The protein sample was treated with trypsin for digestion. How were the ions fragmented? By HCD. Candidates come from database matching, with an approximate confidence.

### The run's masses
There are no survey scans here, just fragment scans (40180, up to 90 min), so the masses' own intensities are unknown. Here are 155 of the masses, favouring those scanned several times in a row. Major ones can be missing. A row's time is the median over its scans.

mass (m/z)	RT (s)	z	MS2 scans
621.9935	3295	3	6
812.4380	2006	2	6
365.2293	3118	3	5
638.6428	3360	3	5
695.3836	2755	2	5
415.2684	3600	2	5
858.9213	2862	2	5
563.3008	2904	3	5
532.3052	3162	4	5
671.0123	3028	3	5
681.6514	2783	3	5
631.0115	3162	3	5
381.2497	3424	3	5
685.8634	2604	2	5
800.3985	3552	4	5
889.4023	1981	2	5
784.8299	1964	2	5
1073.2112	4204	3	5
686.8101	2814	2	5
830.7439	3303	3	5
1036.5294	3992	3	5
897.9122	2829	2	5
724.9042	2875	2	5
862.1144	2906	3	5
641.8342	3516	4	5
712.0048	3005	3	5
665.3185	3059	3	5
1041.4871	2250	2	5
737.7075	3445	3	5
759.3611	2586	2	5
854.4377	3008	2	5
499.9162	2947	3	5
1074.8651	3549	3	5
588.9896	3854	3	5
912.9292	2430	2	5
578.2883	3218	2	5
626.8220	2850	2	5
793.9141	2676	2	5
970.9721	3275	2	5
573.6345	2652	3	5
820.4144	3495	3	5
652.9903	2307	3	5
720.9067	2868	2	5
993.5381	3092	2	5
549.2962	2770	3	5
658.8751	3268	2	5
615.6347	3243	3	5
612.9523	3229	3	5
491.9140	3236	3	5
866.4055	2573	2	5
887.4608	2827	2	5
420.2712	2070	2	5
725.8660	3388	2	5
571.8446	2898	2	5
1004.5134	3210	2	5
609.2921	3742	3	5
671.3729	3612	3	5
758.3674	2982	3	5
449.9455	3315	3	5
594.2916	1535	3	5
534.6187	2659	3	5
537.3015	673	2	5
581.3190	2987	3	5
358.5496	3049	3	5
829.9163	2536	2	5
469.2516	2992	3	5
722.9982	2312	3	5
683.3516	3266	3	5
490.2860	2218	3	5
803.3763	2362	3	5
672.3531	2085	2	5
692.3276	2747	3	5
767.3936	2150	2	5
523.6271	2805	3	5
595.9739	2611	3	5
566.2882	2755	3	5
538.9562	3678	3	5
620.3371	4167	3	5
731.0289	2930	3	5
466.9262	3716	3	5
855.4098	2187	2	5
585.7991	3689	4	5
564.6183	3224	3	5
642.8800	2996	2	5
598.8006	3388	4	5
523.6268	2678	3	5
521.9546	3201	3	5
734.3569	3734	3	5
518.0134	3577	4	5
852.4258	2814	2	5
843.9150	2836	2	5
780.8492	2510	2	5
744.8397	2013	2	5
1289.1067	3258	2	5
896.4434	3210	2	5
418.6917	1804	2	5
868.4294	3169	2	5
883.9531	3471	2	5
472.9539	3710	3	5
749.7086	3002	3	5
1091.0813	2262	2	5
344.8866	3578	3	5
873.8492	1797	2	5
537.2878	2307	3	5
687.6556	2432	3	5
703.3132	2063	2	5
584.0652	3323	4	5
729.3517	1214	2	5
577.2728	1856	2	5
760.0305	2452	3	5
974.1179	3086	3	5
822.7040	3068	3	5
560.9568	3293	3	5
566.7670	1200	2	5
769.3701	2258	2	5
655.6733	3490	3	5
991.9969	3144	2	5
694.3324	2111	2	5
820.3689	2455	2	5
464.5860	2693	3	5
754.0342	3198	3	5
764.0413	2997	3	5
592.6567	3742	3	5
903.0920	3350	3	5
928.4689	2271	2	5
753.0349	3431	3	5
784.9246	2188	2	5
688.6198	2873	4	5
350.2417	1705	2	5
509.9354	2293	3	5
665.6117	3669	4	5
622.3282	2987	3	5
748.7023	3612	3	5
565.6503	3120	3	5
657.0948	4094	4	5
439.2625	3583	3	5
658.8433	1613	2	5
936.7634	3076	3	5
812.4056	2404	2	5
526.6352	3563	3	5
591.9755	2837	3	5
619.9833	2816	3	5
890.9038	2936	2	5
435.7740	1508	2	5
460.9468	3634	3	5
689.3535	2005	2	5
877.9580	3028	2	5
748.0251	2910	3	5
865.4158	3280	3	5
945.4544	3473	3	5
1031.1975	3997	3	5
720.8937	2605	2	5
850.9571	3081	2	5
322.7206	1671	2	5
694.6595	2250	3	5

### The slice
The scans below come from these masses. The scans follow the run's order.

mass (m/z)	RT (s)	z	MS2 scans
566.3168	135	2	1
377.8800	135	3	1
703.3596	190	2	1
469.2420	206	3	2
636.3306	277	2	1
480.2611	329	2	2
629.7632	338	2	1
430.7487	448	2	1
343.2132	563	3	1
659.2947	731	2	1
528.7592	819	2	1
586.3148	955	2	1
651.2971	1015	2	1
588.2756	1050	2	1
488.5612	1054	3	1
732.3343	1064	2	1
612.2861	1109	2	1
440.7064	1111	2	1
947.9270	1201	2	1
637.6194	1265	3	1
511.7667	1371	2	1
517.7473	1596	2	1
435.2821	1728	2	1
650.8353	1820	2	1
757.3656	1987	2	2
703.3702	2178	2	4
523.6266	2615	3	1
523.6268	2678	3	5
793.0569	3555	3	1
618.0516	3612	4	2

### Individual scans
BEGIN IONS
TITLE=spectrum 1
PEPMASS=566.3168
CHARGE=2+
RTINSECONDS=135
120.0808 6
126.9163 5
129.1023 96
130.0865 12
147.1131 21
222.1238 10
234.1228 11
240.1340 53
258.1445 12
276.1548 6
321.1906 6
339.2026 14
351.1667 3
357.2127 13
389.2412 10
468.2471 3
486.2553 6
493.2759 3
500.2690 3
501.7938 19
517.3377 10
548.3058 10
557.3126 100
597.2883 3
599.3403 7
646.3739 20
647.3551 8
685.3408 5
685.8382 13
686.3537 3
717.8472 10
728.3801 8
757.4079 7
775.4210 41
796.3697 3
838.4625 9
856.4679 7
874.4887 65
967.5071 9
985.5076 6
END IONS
First choice: EKVEEKLEK, firm, 99%
Identified fragments:
y1-H2O: 129.1023
y1-NH3: 130.0865
y1: 147.1131
b2-H2O: 240.1340
b2: 258.1445
y2: 276.1548
b3-H2O: 339.2026
b3: 357.2127
y3: 389.2412
b4-H2O: 468.2471
b4: 486.2553
y8-NH3^2+: 493.2759
int. EEKL: 500.2690
y8^2+: 501.7938
y4: 517.3377
prec-H2O^2+: 557.3126
b5-H2O: 597.2883
y5: 646.3739
y6-H2O: 757.4079
y6: 775.4210
b7-H2O: 838.4625
b7: 856.4679
y7: 874.4887
b8-H2O: 967.5071
b8: 985.5076

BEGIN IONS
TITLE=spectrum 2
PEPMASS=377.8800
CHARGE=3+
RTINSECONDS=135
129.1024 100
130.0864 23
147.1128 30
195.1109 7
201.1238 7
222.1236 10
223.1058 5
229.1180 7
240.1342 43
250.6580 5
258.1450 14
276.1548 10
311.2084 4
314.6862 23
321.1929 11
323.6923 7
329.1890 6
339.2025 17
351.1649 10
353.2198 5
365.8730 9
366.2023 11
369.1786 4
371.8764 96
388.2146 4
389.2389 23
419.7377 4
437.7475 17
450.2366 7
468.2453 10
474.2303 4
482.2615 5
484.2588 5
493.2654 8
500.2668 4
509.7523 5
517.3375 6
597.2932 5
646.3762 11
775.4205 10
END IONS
Same neutral mass as scan 1, in a different charge state and at about the same time. Recurring here: scan 1's b2, y1, y2, y3, y4, y5 and y6.
First choice: EKVEEKLEK, firm, 99%
Identified fragments:
y1-H2O: 129.1024
y1-NH3: 130.0864
y1: 147.1128
int. VE-CO: 201.1238
int. VE: 229.1180
b2-H2O: 240.1342
y4-NH3^2+: 250.6580
b2: 258.1450
y2: 276.1548
y5-H2O^2+: 314.6862
y5^2+: 323.6923
b3-H2O: 339.2025
prec-H2O^3+: 371.8764
y6^2+: 388.2146
y3: 389.2389
b7-H2O^2+: 419.7377
y7^2+: 437.7475
b4-H2O: 468.2453
b8-H2O^2+: 484.2588
b8^2+: 493.2654
y4: 517.3375
b5-H2O: 597.2932
y5: 646.3762
y6: 775.4205

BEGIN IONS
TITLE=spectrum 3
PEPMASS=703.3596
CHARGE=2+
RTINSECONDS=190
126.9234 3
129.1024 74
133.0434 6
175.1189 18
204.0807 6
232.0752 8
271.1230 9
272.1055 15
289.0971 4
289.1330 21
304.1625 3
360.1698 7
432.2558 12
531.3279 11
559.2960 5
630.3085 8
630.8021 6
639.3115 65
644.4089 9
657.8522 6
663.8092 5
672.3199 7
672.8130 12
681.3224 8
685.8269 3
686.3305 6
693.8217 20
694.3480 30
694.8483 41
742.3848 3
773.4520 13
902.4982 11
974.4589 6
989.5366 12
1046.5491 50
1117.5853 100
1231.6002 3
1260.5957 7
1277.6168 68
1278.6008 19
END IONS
First choice: KC(cam)AGSEEIVKER, firm, 99%
Identified fragments:
imm C(cam): 133.0434
y1: 175.1189
int. C(cam)A-CO: 204.0807
int. C(cam)A: 232.0752
b2-H2O: 271.1230
b2-NH3: 272.1055
int. C(cam)AG: 289.0971
b2: 289.1330
y2: 304.1625
b3: 360.1698
y3: 432.2558
y4: 531.3279
y10^2+: 559.2960
y11-H2O^2+: 630.3085
y11-NH3^2+: 630.8021
y11^2+: 639.3115
y5: 644.4089
prec-H2O^2+: 694.3480
prec-NH3^2+: 694.8483
y6: 773.4520
y7: 902.4982
b9: 974.4589
y9: 1046.5491
y10: 1117.5853
b11: 1231.6002
y11-NH3: 1260.5957
y11: 1277.6168

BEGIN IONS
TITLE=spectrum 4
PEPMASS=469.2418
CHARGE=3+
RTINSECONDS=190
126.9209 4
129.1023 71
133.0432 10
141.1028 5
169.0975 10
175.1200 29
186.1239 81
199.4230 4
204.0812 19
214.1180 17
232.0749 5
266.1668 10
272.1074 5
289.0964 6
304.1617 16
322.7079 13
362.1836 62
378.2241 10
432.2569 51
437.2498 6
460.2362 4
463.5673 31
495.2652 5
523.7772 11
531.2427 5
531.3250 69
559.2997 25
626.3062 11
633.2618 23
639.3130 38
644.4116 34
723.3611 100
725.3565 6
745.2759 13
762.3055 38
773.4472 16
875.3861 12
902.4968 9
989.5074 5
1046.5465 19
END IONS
The same neutral mass as scan 3, at another charge and at about the same time. Recurring here: scan 3's y3, y4, y5, y6, y7, y9, y10^2+ and y11^2+.
First choice: KC(cam)AGSEEIVKER, firm, 99%
Identified fragments:
imm C(cam): 133.0432
y1: 175.1200
int. C(cam)A-CO: 204.0812
int. C(cam)A: 232.0749
y4^2+: 266.1668
b2-NH3: 272.1074
int. C(cam)AG: 289.0964
y2: 304.1617
y5^2+: 322.7079
y6-H2O^2+: 378.2241
y3: 432.2569
prec-NH3^3+: 463.5673
y8^2+: 495.2652
y9^2+: 523.7772
y4: 531.3250
y10^2+: 559.2997
b6: 633.2618
y11^2+: 639.3130
y5: 644.4116
b7-NH3: 745.2759
b7: 762.3055
y6: 773.4472
b8: 875.3861
y7: 902.4968
y8: 989.5074
y9: 1046.5465

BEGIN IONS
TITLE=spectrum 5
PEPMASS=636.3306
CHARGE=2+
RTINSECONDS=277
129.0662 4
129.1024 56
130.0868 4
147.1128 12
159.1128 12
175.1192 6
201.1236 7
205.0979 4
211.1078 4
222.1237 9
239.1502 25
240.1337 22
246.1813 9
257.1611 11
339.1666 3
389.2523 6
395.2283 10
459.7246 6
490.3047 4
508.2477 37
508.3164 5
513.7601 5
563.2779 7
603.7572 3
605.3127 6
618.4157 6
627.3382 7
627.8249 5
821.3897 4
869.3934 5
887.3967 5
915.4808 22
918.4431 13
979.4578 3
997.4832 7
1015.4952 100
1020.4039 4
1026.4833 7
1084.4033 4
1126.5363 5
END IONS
First choice: KQPPTDSELEK, firm, 99%
Identified fragments:
y1-H2O: 129.1024
y1-NH3: 130.0868
y1: 147.1128
b2-H2O: 239.1502
b2-NH3: 240.1337
b2: 257.1611
y8^2+: 459.7246
y9^2+: 508.2477
b10^2+: 563.2779
y5: 605.3127
y7: 821.3897
y8: 918.4431
y9-H2O: 997.4832
y9: 1015.4952
y10-NH3: 1126.5363

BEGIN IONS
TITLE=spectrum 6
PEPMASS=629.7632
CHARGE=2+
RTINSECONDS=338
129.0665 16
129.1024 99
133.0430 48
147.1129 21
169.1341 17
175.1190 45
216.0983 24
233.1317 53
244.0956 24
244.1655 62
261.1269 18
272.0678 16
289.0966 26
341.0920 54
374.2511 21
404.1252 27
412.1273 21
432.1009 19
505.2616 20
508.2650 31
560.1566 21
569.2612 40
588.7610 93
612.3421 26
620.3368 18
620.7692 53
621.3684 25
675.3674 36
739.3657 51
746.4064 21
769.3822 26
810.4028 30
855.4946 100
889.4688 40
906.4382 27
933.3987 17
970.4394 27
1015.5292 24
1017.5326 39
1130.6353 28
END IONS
First choice: QC(cam)C(cam)AGLSSTM(ox)K, firm, 99%
Identified fragments:
y1-H2O: 129.1024
imm C(cam): 133.0430
y1: 147.1129
b2-NH3: 272.0678
b2: 289.0966
b3-NH3: 432.1009
y5-CH4SO: 505.2616
b5-NH3: 560.1566
y5: 569.2612
y7-CH4SO: 675.3674
y7: 739.3657
y8-CH4SO: 746.4064
y8: 810.4028
y9-CH4SO: 906.4382
y9: 970.4394

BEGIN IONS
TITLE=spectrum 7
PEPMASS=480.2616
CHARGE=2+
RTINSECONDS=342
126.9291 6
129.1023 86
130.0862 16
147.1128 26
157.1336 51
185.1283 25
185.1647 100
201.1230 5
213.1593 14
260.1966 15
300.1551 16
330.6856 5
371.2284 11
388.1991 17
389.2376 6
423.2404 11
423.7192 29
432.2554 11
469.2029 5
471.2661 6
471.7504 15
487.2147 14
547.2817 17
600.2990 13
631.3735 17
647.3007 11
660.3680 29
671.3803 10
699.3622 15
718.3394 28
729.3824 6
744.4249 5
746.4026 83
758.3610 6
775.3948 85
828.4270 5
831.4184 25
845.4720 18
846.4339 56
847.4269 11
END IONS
First choice: LADIDREK, firm, 99%
Identified fragments:
y1-H2O: 129.1023
y1-NH3: 130.0862
y1: 147.1128
a2: 157.1336
b2: 185.1283
b3: 300.1551
y5^2+: 330.6856
y6^2+: 388.1991
y7^2+: 423.7192
y3: 432.2554
prec-NH3^2+: 471.7504
y4: 547.2817
y5: 660.3680
y6-NH3: 758.3610
y6: 775.3948
y7-H2O: 828.4270
y7: 846.4339

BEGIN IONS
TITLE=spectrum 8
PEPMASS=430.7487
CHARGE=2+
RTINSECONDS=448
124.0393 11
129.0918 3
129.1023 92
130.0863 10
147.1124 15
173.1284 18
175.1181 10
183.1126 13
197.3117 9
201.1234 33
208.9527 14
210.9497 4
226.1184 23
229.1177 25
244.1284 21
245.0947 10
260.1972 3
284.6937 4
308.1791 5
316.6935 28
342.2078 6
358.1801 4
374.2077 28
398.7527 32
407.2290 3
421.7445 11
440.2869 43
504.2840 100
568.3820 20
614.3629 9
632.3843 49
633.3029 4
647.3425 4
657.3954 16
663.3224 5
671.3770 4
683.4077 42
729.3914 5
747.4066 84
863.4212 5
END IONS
First choice: IDKPM(ox)LK, firm, 99%
Identified fragments:
y1-H2O: 129.1023
y1-NH3: 130.0863
y1: 147.1124
a2: 201.1234
b2: 229.1177
int. DK: 244.1284
int. PM(ox): 245.0947
y2: 260.1972
y5-CH4SO^2+: 284.6937
y5-NH3^2+: 308.1791
y5^2+: 316.6935
y6-CH4SO^2+: 342.2078
int. PM(ox)L: 358.1801
y6^2+: 374.2077
prec-CH4SO^2+: 398.7527
y3: 407.2290
prec-H2O^2+: 421.7445
y4-CH4SO: 440.2869
y4: 504.2840
y5-CH4SO: 568.3820
y5: 632.3843
y6-CH4SO: 683.4077
y6-H2O: 729.3914
y6: 747.4066

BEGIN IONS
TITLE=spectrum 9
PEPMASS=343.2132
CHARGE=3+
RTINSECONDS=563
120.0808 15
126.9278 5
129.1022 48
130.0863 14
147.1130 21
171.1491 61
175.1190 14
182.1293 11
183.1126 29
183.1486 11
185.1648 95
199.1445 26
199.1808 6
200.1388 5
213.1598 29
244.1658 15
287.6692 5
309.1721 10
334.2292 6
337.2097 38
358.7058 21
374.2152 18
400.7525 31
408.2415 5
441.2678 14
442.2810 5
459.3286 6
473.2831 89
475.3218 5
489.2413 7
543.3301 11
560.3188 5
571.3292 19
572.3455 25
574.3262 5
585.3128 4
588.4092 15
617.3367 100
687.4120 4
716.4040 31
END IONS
First choice: IVVVGAGREK, good, 85%; another sequence or form, speculative, 15%
Identified fragments:
y1-H2O: 129.1022
y1-NH3: 130.0863
y1: 147.1130
int. VV-CO: 171.1491
a2: 185.1648
int. VV: 199.1445
b2: 213.1598
y6^2+: 309.1721
prec-H2O^3+: 337.2097
y7^2+: 358.7058
y8^2+: 408.2415
b9^2+: 441.2678
y5: 560.3188
y6: 617.3367
y7: 716.4040

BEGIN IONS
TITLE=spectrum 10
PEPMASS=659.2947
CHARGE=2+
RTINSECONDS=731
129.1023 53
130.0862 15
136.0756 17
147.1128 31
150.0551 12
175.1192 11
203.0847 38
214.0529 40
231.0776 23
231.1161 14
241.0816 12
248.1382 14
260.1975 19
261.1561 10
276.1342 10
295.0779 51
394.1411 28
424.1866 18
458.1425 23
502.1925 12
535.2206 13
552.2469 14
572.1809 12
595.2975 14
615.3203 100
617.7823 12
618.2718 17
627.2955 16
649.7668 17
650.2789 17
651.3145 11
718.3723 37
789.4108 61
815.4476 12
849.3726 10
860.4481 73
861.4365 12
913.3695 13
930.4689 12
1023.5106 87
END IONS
First choice: M(ox)M(ox)YAATNNELK, firm, 99%
Identified fragments:
y1-H2O: 129.1023
y1-NH3: 130.0862
imm Y: 136.0756
y1: 147.1128
b2-CH4SO: 231.0776
y2: 260.1975
b2: 295.0779
b3-CH4SO: 394.1411
b3: 458.1425
prec-CH4SO^2+: 627.2955
y6: 718.3723
y7: 789.4108
y8: 860.4481
y9: 1023.5106

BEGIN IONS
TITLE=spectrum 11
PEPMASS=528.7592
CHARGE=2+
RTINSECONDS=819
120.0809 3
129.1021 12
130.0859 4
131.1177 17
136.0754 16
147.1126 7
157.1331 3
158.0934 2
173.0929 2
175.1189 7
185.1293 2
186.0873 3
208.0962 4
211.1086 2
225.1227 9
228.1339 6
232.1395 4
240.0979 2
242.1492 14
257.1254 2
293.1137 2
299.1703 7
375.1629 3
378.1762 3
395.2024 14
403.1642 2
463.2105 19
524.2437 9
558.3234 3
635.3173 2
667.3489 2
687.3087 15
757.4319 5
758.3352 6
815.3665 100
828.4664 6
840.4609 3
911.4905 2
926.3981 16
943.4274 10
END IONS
First choice: IQGAYEYGR, firm, 99%
Identified fragments:
imm Y: 136.0754
y1-NH3: 158.0934
y1: 175.1189
int. QG: 186.0873
b2-NH3: 225.1227
y2: 232.1395
b2: 242.1492
int. QGA: 257.1254
int. YE: 293.1137
b3: 299.1703
y3-NH3: 378.1762
y3: 395.2024
y8-H2O^2+: 463.2105
y4: 524.2437
y5: 687.3087
y7: 815.3665
y8-NH3: 926.3981
y8: 943.4274

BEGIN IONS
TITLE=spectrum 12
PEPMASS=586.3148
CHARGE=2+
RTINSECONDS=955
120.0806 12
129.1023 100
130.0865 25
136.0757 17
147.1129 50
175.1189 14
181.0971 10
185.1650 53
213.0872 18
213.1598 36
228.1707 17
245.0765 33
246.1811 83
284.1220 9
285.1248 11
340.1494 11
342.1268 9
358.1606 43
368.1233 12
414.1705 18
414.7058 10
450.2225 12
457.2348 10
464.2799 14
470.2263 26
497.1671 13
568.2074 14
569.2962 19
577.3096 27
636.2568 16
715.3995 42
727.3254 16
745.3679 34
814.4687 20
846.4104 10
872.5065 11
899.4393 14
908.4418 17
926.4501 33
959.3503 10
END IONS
First choice: EDLVKPEDVK, firm, 99%
Identified fragments:
y1-H2O: 129.1023
y1-NH3: 130.0865
y1: 147.1129
int. LV-CO: 185.1650
int. LV: 213.1598
y2-H2O: 228.1707
b2: 245.0765
y2: 246.1811
b3-H2O: 340.1494
b3: 358.1606
b4: 457.2348
y8^2+: 464.2799
int. KPED: 470.2263
y5-H2O: 569.2962
prec-H2O^2+: 577.3096
y6: 715.3995
y7: 814.4687
b8-H2O: 908.4418
b8: 926.4501

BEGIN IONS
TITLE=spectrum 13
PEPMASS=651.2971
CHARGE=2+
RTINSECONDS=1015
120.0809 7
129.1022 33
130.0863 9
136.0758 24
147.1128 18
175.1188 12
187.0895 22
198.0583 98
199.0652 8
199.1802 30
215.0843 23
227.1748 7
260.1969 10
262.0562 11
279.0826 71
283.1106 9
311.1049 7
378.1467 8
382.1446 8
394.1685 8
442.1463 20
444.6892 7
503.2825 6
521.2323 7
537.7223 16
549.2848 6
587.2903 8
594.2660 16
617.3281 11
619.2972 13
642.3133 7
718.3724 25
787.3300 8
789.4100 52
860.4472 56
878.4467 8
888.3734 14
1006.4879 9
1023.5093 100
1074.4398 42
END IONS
Against scan 10, the neutral mass is about 16.00 Da lighter. The peaks in common include that scan's y1, y2, y6, y7, y8 and y9. Moved by the same mass: scan 10's b2 to 279.0826, b3 to 442.1463.
First choice: MM(ox)YAATNNELK, fair, 80%; M(ox)MYAATNNELK, speculative, 15%
The site of the modification is ambiguous.
Identified fragments for the leading candidate:
y1-H2O: 129.1022
y1-NH3: 130.0863
imm Y: 136.0758
y1: 147.1128
b2-CH4SO: 215.0843
y2: 260.1969
b2: 279.0826
int. M(ox)Y-CO: 283.1106
int. M(ox)Y: 311.1049
b3-CH4SO: 378.1467
int. M(ox)YA: 382.1446
b3: 442.1463
y4: 503.2825
y5: 617.3281
prec-CH4SO^2+: 619.2972
y6: 718.3724
y7: 789.4100
y8: 860.4472
y9-NH3: 1006.4879
y9: 1023.5093

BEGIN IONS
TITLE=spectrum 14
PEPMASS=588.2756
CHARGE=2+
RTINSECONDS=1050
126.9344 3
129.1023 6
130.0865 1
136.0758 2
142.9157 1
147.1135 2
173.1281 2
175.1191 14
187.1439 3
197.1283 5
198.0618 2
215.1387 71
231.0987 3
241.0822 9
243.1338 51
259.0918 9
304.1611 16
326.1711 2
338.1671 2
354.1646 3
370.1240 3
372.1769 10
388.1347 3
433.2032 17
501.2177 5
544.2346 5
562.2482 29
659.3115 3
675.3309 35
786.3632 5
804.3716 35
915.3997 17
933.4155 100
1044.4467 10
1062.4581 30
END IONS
First choice: LEEELEEER, firm, 99%
Identified fragments:
y1: 175.1191
a2: 215.1387
int. EE-CO: 231.0987
int. EE-H2O: 241.0822
b2: 243.1338
int. EE: 259.0918
y2: 304.1611
y5^2+: 338.1671
b3-H2O: 354.1646
int. EEE-H2O: 370.1240
b3: 372.1769
int. EEE: 388.1347
y3: 433.2032
b4: 501.2177
y4-H2O: 544.2346
y4: 562.2482
y5: 675.3309
y6-H2O: 786.3632
y6: 804.3716
y7-H2O: 915.3997
y7: 933.4155
y8-H2O: 1044.4467
y8: 1062.4581

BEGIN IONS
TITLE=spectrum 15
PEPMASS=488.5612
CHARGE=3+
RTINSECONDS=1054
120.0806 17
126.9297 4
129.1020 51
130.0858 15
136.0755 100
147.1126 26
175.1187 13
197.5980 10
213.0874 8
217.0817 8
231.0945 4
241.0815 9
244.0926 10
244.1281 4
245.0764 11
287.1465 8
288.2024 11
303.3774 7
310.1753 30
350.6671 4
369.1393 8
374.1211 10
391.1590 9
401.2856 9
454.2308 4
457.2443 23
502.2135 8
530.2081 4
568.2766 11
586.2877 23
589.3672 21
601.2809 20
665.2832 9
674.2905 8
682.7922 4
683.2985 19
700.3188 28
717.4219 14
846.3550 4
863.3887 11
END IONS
First choice: VKDEEYNEFYK, firm, 99%
Identified fragments:
imm F: 120.0806
y1-H2O: 129.1020
y1-NH3: 130.0858
imm Y: 136.0755
y1: 147.1126
int. DE-CO: 217.0817
int. NE: 244.0926
int. KD: 244.1281
int. DE: 245.0764
y2: 310.1753
y5^2+: 350.6671
int. DEE: 374.1211
int. NEF: 391.1590
b4-H2O: 454.2308
y3: 457.2443
int. KDEE: 502.2135
y4-H2O: 568.2766
y4: 586.2877
b5: 601.2809
y10-NH3^2+: 674.2905
y10^2+: 682.7922
y5-NH3: 683.2985
y5: 700.3188
y6-NH3: 846.3550
y6: 863.3887

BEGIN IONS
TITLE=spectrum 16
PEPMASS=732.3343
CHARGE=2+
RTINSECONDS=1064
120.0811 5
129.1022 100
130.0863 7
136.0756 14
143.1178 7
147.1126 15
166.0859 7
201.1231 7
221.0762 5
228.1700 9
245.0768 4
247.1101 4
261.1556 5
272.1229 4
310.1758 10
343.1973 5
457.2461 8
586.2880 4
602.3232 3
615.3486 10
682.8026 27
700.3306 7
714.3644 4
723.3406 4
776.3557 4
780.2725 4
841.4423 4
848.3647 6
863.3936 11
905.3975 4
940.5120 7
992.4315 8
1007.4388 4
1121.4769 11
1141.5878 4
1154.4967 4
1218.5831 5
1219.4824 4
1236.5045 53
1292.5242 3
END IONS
Same neutral mass as scan 15, at another charge and at about the same time. The peaks in common include scan 15's y1, y2, y3, y4, y5, y6 and y10^2+.
First choice: VKDEEYNEFYK, firm, 99%
Identified fragments:
imm F: 120.0811
y1-H2O: 129.1022
y1-NH3: 130.0863
imm Y: 136.0756
y1: 147.1126
b2: 228.1700
int. DE: 245.0768
y2: 310.1758
b3: 343.1973
y3: 457.2461
y4: 586.2880
y10^2+: 682.8026
y5: 700.3306
y6: 863.3936
y7: 992.4315
b8: 1007.4388
y8: 1121.4769
b9: 1154.4967
y9-NH3: 1219.4824
y9: 1236.5045

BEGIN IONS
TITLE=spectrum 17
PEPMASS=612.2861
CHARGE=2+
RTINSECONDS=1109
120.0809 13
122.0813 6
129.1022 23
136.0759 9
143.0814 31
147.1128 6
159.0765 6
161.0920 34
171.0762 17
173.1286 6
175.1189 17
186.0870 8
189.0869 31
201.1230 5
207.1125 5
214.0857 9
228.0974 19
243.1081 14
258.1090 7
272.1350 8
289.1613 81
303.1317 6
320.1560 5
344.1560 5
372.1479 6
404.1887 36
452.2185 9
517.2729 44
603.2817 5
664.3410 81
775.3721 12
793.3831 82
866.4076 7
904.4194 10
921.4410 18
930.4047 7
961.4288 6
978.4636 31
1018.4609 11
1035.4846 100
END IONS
First choice: STGGQEFLDNR, firm, 99%
Identified fragments:
imm F: 120.0809
int. TG: 159.0765
a2: 161.0920
b2-H2O: 171.0762
y1: 175.1189
int. GQ: 186.0870
b2: 189.0869
b3-H2O: 228.0974
int. GGQ: 243.1081
int. QE: 258.1090
y2-NH3: 272.1350
y2: 289.1613
b4: 303.1317
int. TGGQ: 344.1560
y3: 404.1887
y7-H2O^2+: 452.2185
y4: 517.2729
prec-H2O^2+: 603.2817
y5: 664.3410
y6-H2O: 775.3721
y6: 793.3831
y7-NH3: 904.4194
y7: 921.4410
y8-NH3: 961.4288
y8: 978.4636
y9-NH3: 1018.4609
y9: 1035.4846

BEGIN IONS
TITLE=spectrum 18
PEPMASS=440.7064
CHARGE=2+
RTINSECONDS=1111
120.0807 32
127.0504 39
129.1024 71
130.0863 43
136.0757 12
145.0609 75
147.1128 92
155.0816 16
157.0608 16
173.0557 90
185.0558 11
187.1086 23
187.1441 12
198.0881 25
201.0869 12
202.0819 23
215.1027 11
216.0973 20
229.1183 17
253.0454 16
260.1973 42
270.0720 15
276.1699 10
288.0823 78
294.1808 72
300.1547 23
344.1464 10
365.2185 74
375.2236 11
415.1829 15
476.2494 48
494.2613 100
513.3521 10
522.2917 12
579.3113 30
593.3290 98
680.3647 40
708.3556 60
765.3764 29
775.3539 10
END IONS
First choice: DGDVEAFK, firm, 99%
Identified fragments:
imm F: 120.0807
y1-H2O: 129.1024
y1-NH3: 130.0863
a2: 145.0609
y1: 147.1128
b2: 173.0557
int. DV-CO: 187.1086
int. EA: 201.0869
int. DV: 215.1027
int. VE: 229.1183
b3-H2O: 270.0720
y2-H2O: 276.1699
b3: 288.0823
y2: 294.1808
int. VEA: 300.1547
int. DVE: 344.1464
y3: 365.2185
int. DVEA: 415.1829
y4-H2O: 476.2494
y4: 494.2613
y5: 593.3290
y6: 708.3556
y7: 765.3764

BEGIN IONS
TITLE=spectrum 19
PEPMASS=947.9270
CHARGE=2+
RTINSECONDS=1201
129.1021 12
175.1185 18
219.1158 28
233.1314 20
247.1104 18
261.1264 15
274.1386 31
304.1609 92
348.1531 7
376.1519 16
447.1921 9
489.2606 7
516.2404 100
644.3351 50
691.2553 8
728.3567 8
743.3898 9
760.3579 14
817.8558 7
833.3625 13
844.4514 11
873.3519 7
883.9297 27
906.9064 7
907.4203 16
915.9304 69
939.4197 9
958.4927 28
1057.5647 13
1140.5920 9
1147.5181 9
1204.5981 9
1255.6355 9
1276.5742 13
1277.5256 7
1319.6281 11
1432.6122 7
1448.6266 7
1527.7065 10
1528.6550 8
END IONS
First choice: M(ox)LDAEDM(ox)VNTVKPDER, firm, 99%
Identified fragments:
y1: 175.1185
int. M(ox)V-CO: 219.1158
a2: 233.1314
int. M(ox)V: 247.1104
b2: 261.1264
y2: 304.1609
a3: 348.1531
b3: 376.1519
b4: 447.1921
y4: 516.2404
y5: 644.3351
b6: 691.2553
y13-CH4SO^2+: 728.3567
y13^2+: 760.3579
y7: 844.4514
prec-CH4SO^2+: 915.9304
prec-NH3^2+: 939.4197
y8: 958.4927
y9: 1057.5647
y10-CH4SO: 1140.5920
y10: 1204.5981
y11: 1319.6281
b14-CH4SO: 1527.7065

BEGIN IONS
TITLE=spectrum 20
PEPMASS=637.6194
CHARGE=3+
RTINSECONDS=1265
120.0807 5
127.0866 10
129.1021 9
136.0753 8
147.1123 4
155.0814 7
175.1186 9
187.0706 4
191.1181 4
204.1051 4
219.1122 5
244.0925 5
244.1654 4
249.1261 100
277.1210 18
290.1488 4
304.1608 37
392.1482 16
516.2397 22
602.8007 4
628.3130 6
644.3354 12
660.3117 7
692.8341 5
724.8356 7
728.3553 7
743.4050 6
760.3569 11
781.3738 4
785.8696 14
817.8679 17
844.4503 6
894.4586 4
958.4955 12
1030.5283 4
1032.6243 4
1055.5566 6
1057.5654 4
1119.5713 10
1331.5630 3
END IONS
Against scan 19, this peptide measures about 16.00 Da heavier. Shared peaks include that scan's y1, y2, y4, y5, y7, y8, y9 and y13^2+. Shifted by that mass: scan 19's b2 to 277.1210, b3 to 392.1482.
First choice: M(diox)LDAEDM(ox)VNTVKPDER, good, 90%
Identified fragments:
y1: 175.1186
int. DA: 187.0706
a2: 249.1261
b2: 277.1210
y2: 304.1608
b3: 392.1482
y4: 516.2397
y10^2+: 602.8007
y11-CH4SO^2+: 628.3130
y5: 644.3354
y11^2+: 660.3117
y12-CH4SO^2+: 692.8341
y12^2+: 724.8356
y13-CH4SO^2+: 728.3553
y6: 743.4050
y13^2+: 760.3569
y14-CH4SO^2+: 785.8696
y14^2+: 817.8679
y7: 844.4503
y8: 958.4955
y9: 1057.5654

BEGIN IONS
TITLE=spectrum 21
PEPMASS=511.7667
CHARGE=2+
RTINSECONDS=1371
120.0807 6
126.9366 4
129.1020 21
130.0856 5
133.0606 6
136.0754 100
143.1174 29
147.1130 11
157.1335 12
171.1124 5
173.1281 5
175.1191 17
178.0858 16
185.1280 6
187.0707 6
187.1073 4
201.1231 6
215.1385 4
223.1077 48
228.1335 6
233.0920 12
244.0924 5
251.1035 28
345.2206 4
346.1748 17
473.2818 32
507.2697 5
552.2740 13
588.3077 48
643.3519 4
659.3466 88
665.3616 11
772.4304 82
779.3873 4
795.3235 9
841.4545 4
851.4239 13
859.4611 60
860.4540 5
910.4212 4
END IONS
First choice: YSLADQVAR, firm, 99%
Identified fragments:
imm Y: 136.0754
int. LA-CO: 157.1335
int. SL-CO: 173.1281
y1: 175.1191
int. LA: 185.1280
int. AD: 187.0707
int. SL: 201.1231
a2: 223.1077
b2-H2O: 233.0920
int. DQ: 244.0924
b2: 251.1035
y3: 345.2206
b3-H2O: 346.1748
y4: 473.2818
y5: 588.3077
y6: 659.3466
y7: 772.4304
y8-H2O: 841.4545
y8: 859.4611
Further peaks fit a co-eluting peptide: GLGEIGYNAK (2+), giving y1 147.1130, b2 171.1124, b3 228.1335, y5 552.2740, y6 665.3616, y8 851.4239

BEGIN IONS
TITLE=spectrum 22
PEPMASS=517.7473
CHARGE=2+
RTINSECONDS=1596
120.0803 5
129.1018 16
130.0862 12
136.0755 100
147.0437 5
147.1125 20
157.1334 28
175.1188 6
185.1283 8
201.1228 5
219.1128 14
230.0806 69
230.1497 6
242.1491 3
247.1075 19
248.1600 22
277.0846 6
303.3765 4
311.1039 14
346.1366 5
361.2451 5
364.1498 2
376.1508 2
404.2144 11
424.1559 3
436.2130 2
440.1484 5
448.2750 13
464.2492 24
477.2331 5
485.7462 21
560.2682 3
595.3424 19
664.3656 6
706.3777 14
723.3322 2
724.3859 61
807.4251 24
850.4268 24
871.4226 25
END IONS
First choice: YM(ox)EFSLTK, firm, 99%
Identified fragments:
imm F: 120.0803
y1-H2O: 129.1018
y1-NH3: 130.0862
imm Y: 136.0755
y1: 147.1125
int. SL: 201.1228
y2-H2O: 230.1497
b2-CH4SO: 247.1075
y2: 248.1600
int. M(ox)E: 277.0846
b2: 311.1039
int. EFS-H2O: 346.1366
y3: 361.2451
int. EFS: 364.1498
b3-CH4SO: 376.1508
y7-CH4SO^2+: 404.2144
int. M(ox)EF: 424.1559
y7^2+: 436.2130
b3: 440.1484
y4: 448.2750
int. EFSL: 477.2331
prec-CH4SO^2+: 485.7462
y5: 595.3424
y6-H2O: 706.3777
b6-CH4SO: 723.3322
y6: 724.3859
y7-CH4SO: 807.4251
y7: 871.4226
Further peaks fit a co-eluting peptide: ALGESIPGYK (2+), giving b2 185.1283, b3 242.1491, y4 464.2492, y6 664.3656, y8 850.4268

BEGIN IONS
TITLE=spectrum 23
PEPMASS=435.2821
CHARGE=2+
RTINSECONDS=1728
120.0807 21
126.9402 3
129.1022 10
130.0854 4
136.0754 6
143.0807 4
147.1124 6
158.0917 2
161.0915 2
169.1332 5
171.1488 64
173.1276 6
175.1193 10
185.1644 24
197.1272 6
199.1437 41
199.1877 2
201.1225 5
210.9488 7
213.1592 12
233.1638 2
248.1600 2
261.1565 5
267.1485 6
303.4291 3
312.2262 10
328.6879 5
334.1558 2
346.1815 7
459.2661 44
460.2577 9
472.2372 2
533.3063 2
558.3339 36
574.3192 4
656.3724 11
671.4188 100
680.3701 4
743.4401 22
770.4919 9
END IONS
First choice: VVLVLNGR, firm, 99%
Identified fragments:
y1-NH3: 158.0917
a2: 171.1488
y1: 175.1193
int. VL-CO: 185.1644
b2: 199.1437
int. VL: 213.1592
b3: 312.2262
y3: 346.1815
y4: 459.2661
y5: 558.3339
y6: 671.4188
y7: 770.4919

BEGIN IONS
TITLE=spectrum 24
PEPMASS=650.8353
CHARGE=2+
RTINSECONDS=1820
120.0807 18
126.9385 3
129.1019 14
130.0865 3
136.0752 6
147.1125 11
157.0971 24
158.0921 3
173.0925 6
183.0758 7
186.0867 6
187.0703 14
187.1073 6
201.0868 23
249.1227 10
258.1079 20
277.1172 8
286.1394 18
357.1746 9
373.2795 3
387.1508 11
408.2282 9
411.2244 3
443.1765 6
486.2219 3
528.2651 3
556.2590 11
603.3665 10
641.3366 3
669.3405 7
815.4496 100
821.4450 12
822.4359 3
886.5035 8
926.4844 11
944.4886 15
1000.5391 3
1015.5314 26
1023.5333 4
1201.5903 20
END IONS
First choice: VGEAEPDTELLK, firm, 99%
Identified fragments:
a2: 129.1019
y1-NH3: 130.0865
y1: 147.1125
b2: 157.0971
int. EA-CO: 173.0925
int. EA-H2O: 183.0758
int. GE: 187.0703
int. EA: 201.0868
int. GEA: 258.1079
b3: 286.1394
b4: 357.1746
y3: 373.2795
int. GEAE: 387.1508
y7^2+: 408.2282
int. EPDT: 443.1765
b5: 486.2219
int. PDTEL: 556.2590
y5: 603.3665
int. PDTELL: 669.3405
y7: 815.4496
y8-H2O: 926.4844
y8: 944.4886
y9: 1015.5314
y11: 1201.5903

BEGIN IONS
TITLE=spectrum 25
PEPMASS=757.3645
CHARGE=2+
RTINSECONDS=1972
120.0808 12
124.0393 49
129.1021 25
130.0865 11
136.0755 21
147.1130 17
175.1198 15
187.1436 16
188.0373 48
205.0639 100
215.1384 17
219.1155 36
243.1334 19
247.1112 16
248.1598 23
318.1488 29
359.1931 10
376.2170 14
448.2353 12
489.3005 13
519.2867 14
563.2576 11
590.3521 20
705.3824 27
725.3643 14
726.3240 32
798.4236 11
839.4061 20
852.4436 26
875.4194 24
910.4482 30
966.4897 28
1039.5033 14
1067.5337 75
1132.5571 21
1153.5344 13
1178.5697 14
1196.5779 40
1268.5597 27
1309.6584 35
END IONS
First choice: GM(ox)LETNFN(deam)TLQTK, firm, 99%
Identified fragments:
imm F: 120.0808
y1-H2O: 129.1021
y1-NH3: 130.0865
y1: 147.1130
int. TL-CO: 187.1436
b2: 205.0639
int. TL: 215.1384
int. LE: 243.1334
y2: 248.1598
b3: 318.1488
y3-NH3: 359.1931
y3: 376.2170
y4: 489.3005
y5: 590.3521
y6: 705.3824
prec-CH4SO^2+: 725.3643
y7: 852.4436
y8: 966.4897
y9: 1067.5337
y10-H2O: 1178.5697
y10: 1196.5779
y11: 1309.6584

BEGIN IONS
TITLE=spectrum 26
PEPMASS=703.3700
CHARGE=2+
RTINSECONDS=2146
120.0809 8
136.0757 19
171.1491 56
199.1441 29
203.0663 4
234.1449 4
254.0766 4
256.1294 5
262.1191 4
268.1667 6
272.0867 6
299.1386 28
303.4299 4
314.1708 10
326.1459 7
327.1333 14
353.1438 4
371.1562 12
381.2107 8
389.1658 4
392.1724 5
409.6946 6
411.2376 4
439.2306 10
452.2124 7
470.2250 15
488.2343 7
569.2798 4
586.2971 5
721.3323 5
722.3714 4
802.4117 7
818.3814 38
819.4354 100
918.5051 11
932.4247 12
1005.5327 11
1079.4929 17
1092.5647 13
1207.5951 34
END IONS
First choice: VVDSSVPNNLFSK, firm, 99%
Identified fragments:
imm F: 120.0809
a2: 171.1491
b2: 199.1441
int. DS: 203.0663
y2: 234.1449
b3: 314.1708
int. PNN: 326.1459
y3: 381.2107
int. VDSS: 389.1658
int. PNNL: 439.2306
b5-H2O: 470.2250
b5: 488.2343
int. PNNLF: 586.2971
y7-NH3: 802.4117
y7: 819.4354
y8: 918.5051
y9: 1005.5327
y10: 1092.5647
y11: 1207.5951

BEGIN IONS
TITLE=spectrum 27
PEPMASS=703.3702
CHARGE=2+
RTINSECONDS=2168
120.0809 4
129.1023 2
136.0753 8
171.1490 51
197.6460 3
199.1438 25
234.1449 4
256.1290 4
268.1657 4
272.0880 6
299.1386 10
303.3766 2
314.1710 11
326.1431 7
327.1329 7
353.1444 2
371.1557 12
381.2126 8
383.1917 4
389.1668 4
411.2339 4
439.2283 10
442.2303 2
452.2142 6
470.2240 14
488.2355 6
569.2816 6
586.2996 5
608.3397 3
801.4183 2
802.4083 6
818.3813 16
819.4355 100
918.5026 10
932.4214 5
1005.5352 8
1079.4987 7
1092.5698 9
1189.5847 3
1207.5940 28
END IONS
The same precursor as scan 26 and at about the same time. The peaks in common include that scan's b5, y2, y3, y7, y8, y9, y10 and y11.
First choice: VVDSSVPNNLFSK, firm, 99%
Identified fragments:
imm F: 120.0809
y1-H2O: 129.1023
a2: 171.1490
b2: 199.1438
y2: 234.1449
b3: 314.1710
int. PNN: 326.1431
y3: 381.2126
b4-H2O: 383.1917
int. VDSS: 389.1668
int. PNNL: 439.2283
b5-H2O: 470.2240
b5: 488.2355
int. PNNLF: 586.2996
y5: 608.3397
y7-H2O: 801.4183
y7-NH3: 802.4083
y7: 819.4355
y8: 918.5026
y9: 1005.5352
y10: 1092.5698
y11-H2O: 1189.5847
y11: 1207.5940

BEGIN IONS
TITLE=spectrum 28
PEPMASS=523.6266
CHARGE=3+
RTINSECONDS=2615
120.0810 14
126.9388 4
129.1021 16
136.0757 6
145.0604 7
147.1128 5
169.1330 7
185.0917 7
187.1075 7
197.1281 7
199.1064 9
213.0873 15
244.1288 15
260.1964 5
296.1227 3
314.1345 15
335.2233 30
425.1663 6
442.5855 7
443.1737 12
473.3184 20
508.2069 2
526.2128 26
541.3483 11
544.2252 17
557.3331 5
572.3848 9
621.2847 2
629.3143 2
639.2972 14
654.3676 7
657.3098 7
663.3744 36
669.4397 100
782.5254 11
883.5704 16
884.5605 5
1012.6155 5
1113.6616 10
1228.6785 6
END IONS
First choice: not identified

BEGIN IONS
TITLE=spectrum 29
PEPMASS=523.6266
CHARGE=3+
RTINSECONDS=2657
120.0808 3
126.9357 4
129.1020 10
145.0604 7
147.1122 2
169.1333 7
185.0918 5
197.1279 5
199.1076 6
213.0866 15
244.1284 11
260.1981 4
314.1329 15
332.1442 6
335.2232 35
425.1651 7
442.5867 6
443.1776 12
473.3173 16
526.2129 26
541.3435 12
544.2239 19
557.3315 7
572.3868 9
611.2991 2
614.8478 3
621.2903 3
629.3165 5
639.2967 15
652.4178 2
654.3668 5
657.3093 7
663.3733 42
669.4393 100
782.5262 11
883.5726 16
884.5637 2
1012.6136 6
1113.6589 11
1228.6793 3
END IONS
First choice: unknown

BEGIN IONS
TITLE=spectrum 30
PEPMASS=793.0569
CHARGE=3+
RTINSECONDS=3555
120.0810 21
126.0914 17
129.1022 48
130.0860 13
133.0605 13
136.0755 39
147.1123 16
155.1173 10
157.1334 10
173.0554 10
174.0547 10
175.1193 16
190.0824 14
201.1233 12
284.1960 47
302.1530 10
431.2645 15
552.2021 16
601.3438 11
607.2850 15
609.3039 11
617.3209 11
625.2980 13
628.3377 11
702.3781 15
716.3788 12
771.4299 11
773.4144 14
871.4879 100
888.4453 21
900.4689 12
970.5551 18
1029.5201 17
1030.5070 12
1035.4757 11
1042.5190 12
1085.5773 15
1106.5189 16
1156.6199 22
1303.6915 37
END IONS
First choice: ALKDLTEEEIEAM(ox)DADDILAR, good, 90%
Identified fragments:
a2: 157.1334
y1: 175.1193
y6: 702.3781
b7: 771.4299
y7: 773.4144
y8: 888.4453
b8: 900.4689
b9: 1029.5201
y9: 1035.4757
y10-CH4SO: 1042.5190
y10: 1106.5189

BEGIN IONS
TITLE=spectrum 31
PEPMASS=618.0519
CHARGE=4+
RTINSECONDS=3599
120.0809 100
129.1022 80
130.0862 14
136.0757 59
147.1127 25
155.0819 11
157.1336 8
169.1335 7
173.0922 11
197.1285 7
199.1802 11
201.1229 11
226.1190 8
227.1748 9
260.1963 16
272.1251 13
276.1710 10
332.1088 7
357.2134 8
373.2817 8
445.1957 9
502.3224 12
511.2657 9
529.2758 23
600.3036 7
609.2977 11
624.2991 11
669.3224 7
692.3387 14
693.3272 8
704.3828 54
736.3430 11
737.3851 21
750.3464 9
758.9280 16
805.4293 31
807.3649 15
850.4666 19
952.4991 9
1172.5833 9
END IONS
First choice: EAFKAYDTENKGYFTSDELLK, good, 90%
Identified fragments:
imm F: 120.0809
y1-H2O: 129.1022
y1-NH3: 130.0862
imm Y: 136.0757
y1: 147.1127
a2: 173.0922
int. LL-CO: 199.1802
int. LL: 227.1748
y2: 260.1963
int. FK: 276.1710
int. SDE: 332.1088
y3: 373.2817
int. SDEL: 445.1957
y4: 502.3224
b5-H2O: 529.2758
b6-H2O: 692.3387
b6-NH3: 693.3272
y6: 704.3828
b13-H2O^2+: 750.3464
y7: 805.4293
b7-H2O: 807.3649
y8: 952.4991
y10: 1172.5833

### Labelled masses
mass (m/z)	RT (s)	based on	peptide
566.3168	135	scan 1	EKVEEKLEK
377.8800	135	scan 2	EKVEEKLEK
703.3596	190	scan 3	KC(cam)AGSEEIVKER
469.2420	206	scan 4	KC(cam)AGSEEIVKER
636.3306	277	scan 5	KQPPTDSELEK
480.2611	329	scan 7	LADIDREK
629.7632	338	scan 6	QC(cam)C(cam)AGLSSTM(ox)K
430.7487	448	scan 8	IDKPM(ox)LK
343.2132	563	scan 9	IVVVGAGREK
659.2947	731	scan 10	M(ox)M(ox)YAATNNELK
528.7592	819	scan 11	IQGAYEYGR
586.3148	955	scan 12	EDLVKPEDVK
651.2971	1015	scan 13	MM(ox)YAATNNELK (site uncertain)
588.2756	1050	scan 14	LEEELEEER
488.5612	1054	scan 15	VKDEEYNEFYK
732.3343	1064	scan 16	VKDEEYNEFYK
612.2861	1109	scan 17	STGGQEFLDNR
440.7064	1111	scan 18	DGDVEAFK
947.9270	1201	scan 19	M(ox)LDAEDM(ox)VNTVKPDER
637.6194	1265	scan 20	M(diox)LDAEDM(ox)VNTVKPDER
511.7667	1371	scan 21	YSLADQVAR
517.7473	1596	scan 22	YM(ox)EFSLTK
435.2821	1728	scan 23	VVLVLNGR
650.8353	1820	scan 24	VGEAEPDTELLK
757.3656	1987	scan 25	GM(ox)LETNFN(deam)TLQTK
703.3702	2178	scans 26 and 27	VVDSSVPNNLFSK
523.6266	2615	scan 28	unassigned
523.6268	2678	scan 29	unassigned
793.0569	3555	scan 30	ALKDLTEEEIEAM(ox)DADDILAR
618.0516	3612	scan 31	EAFKAYDTENKGYFTSDELLK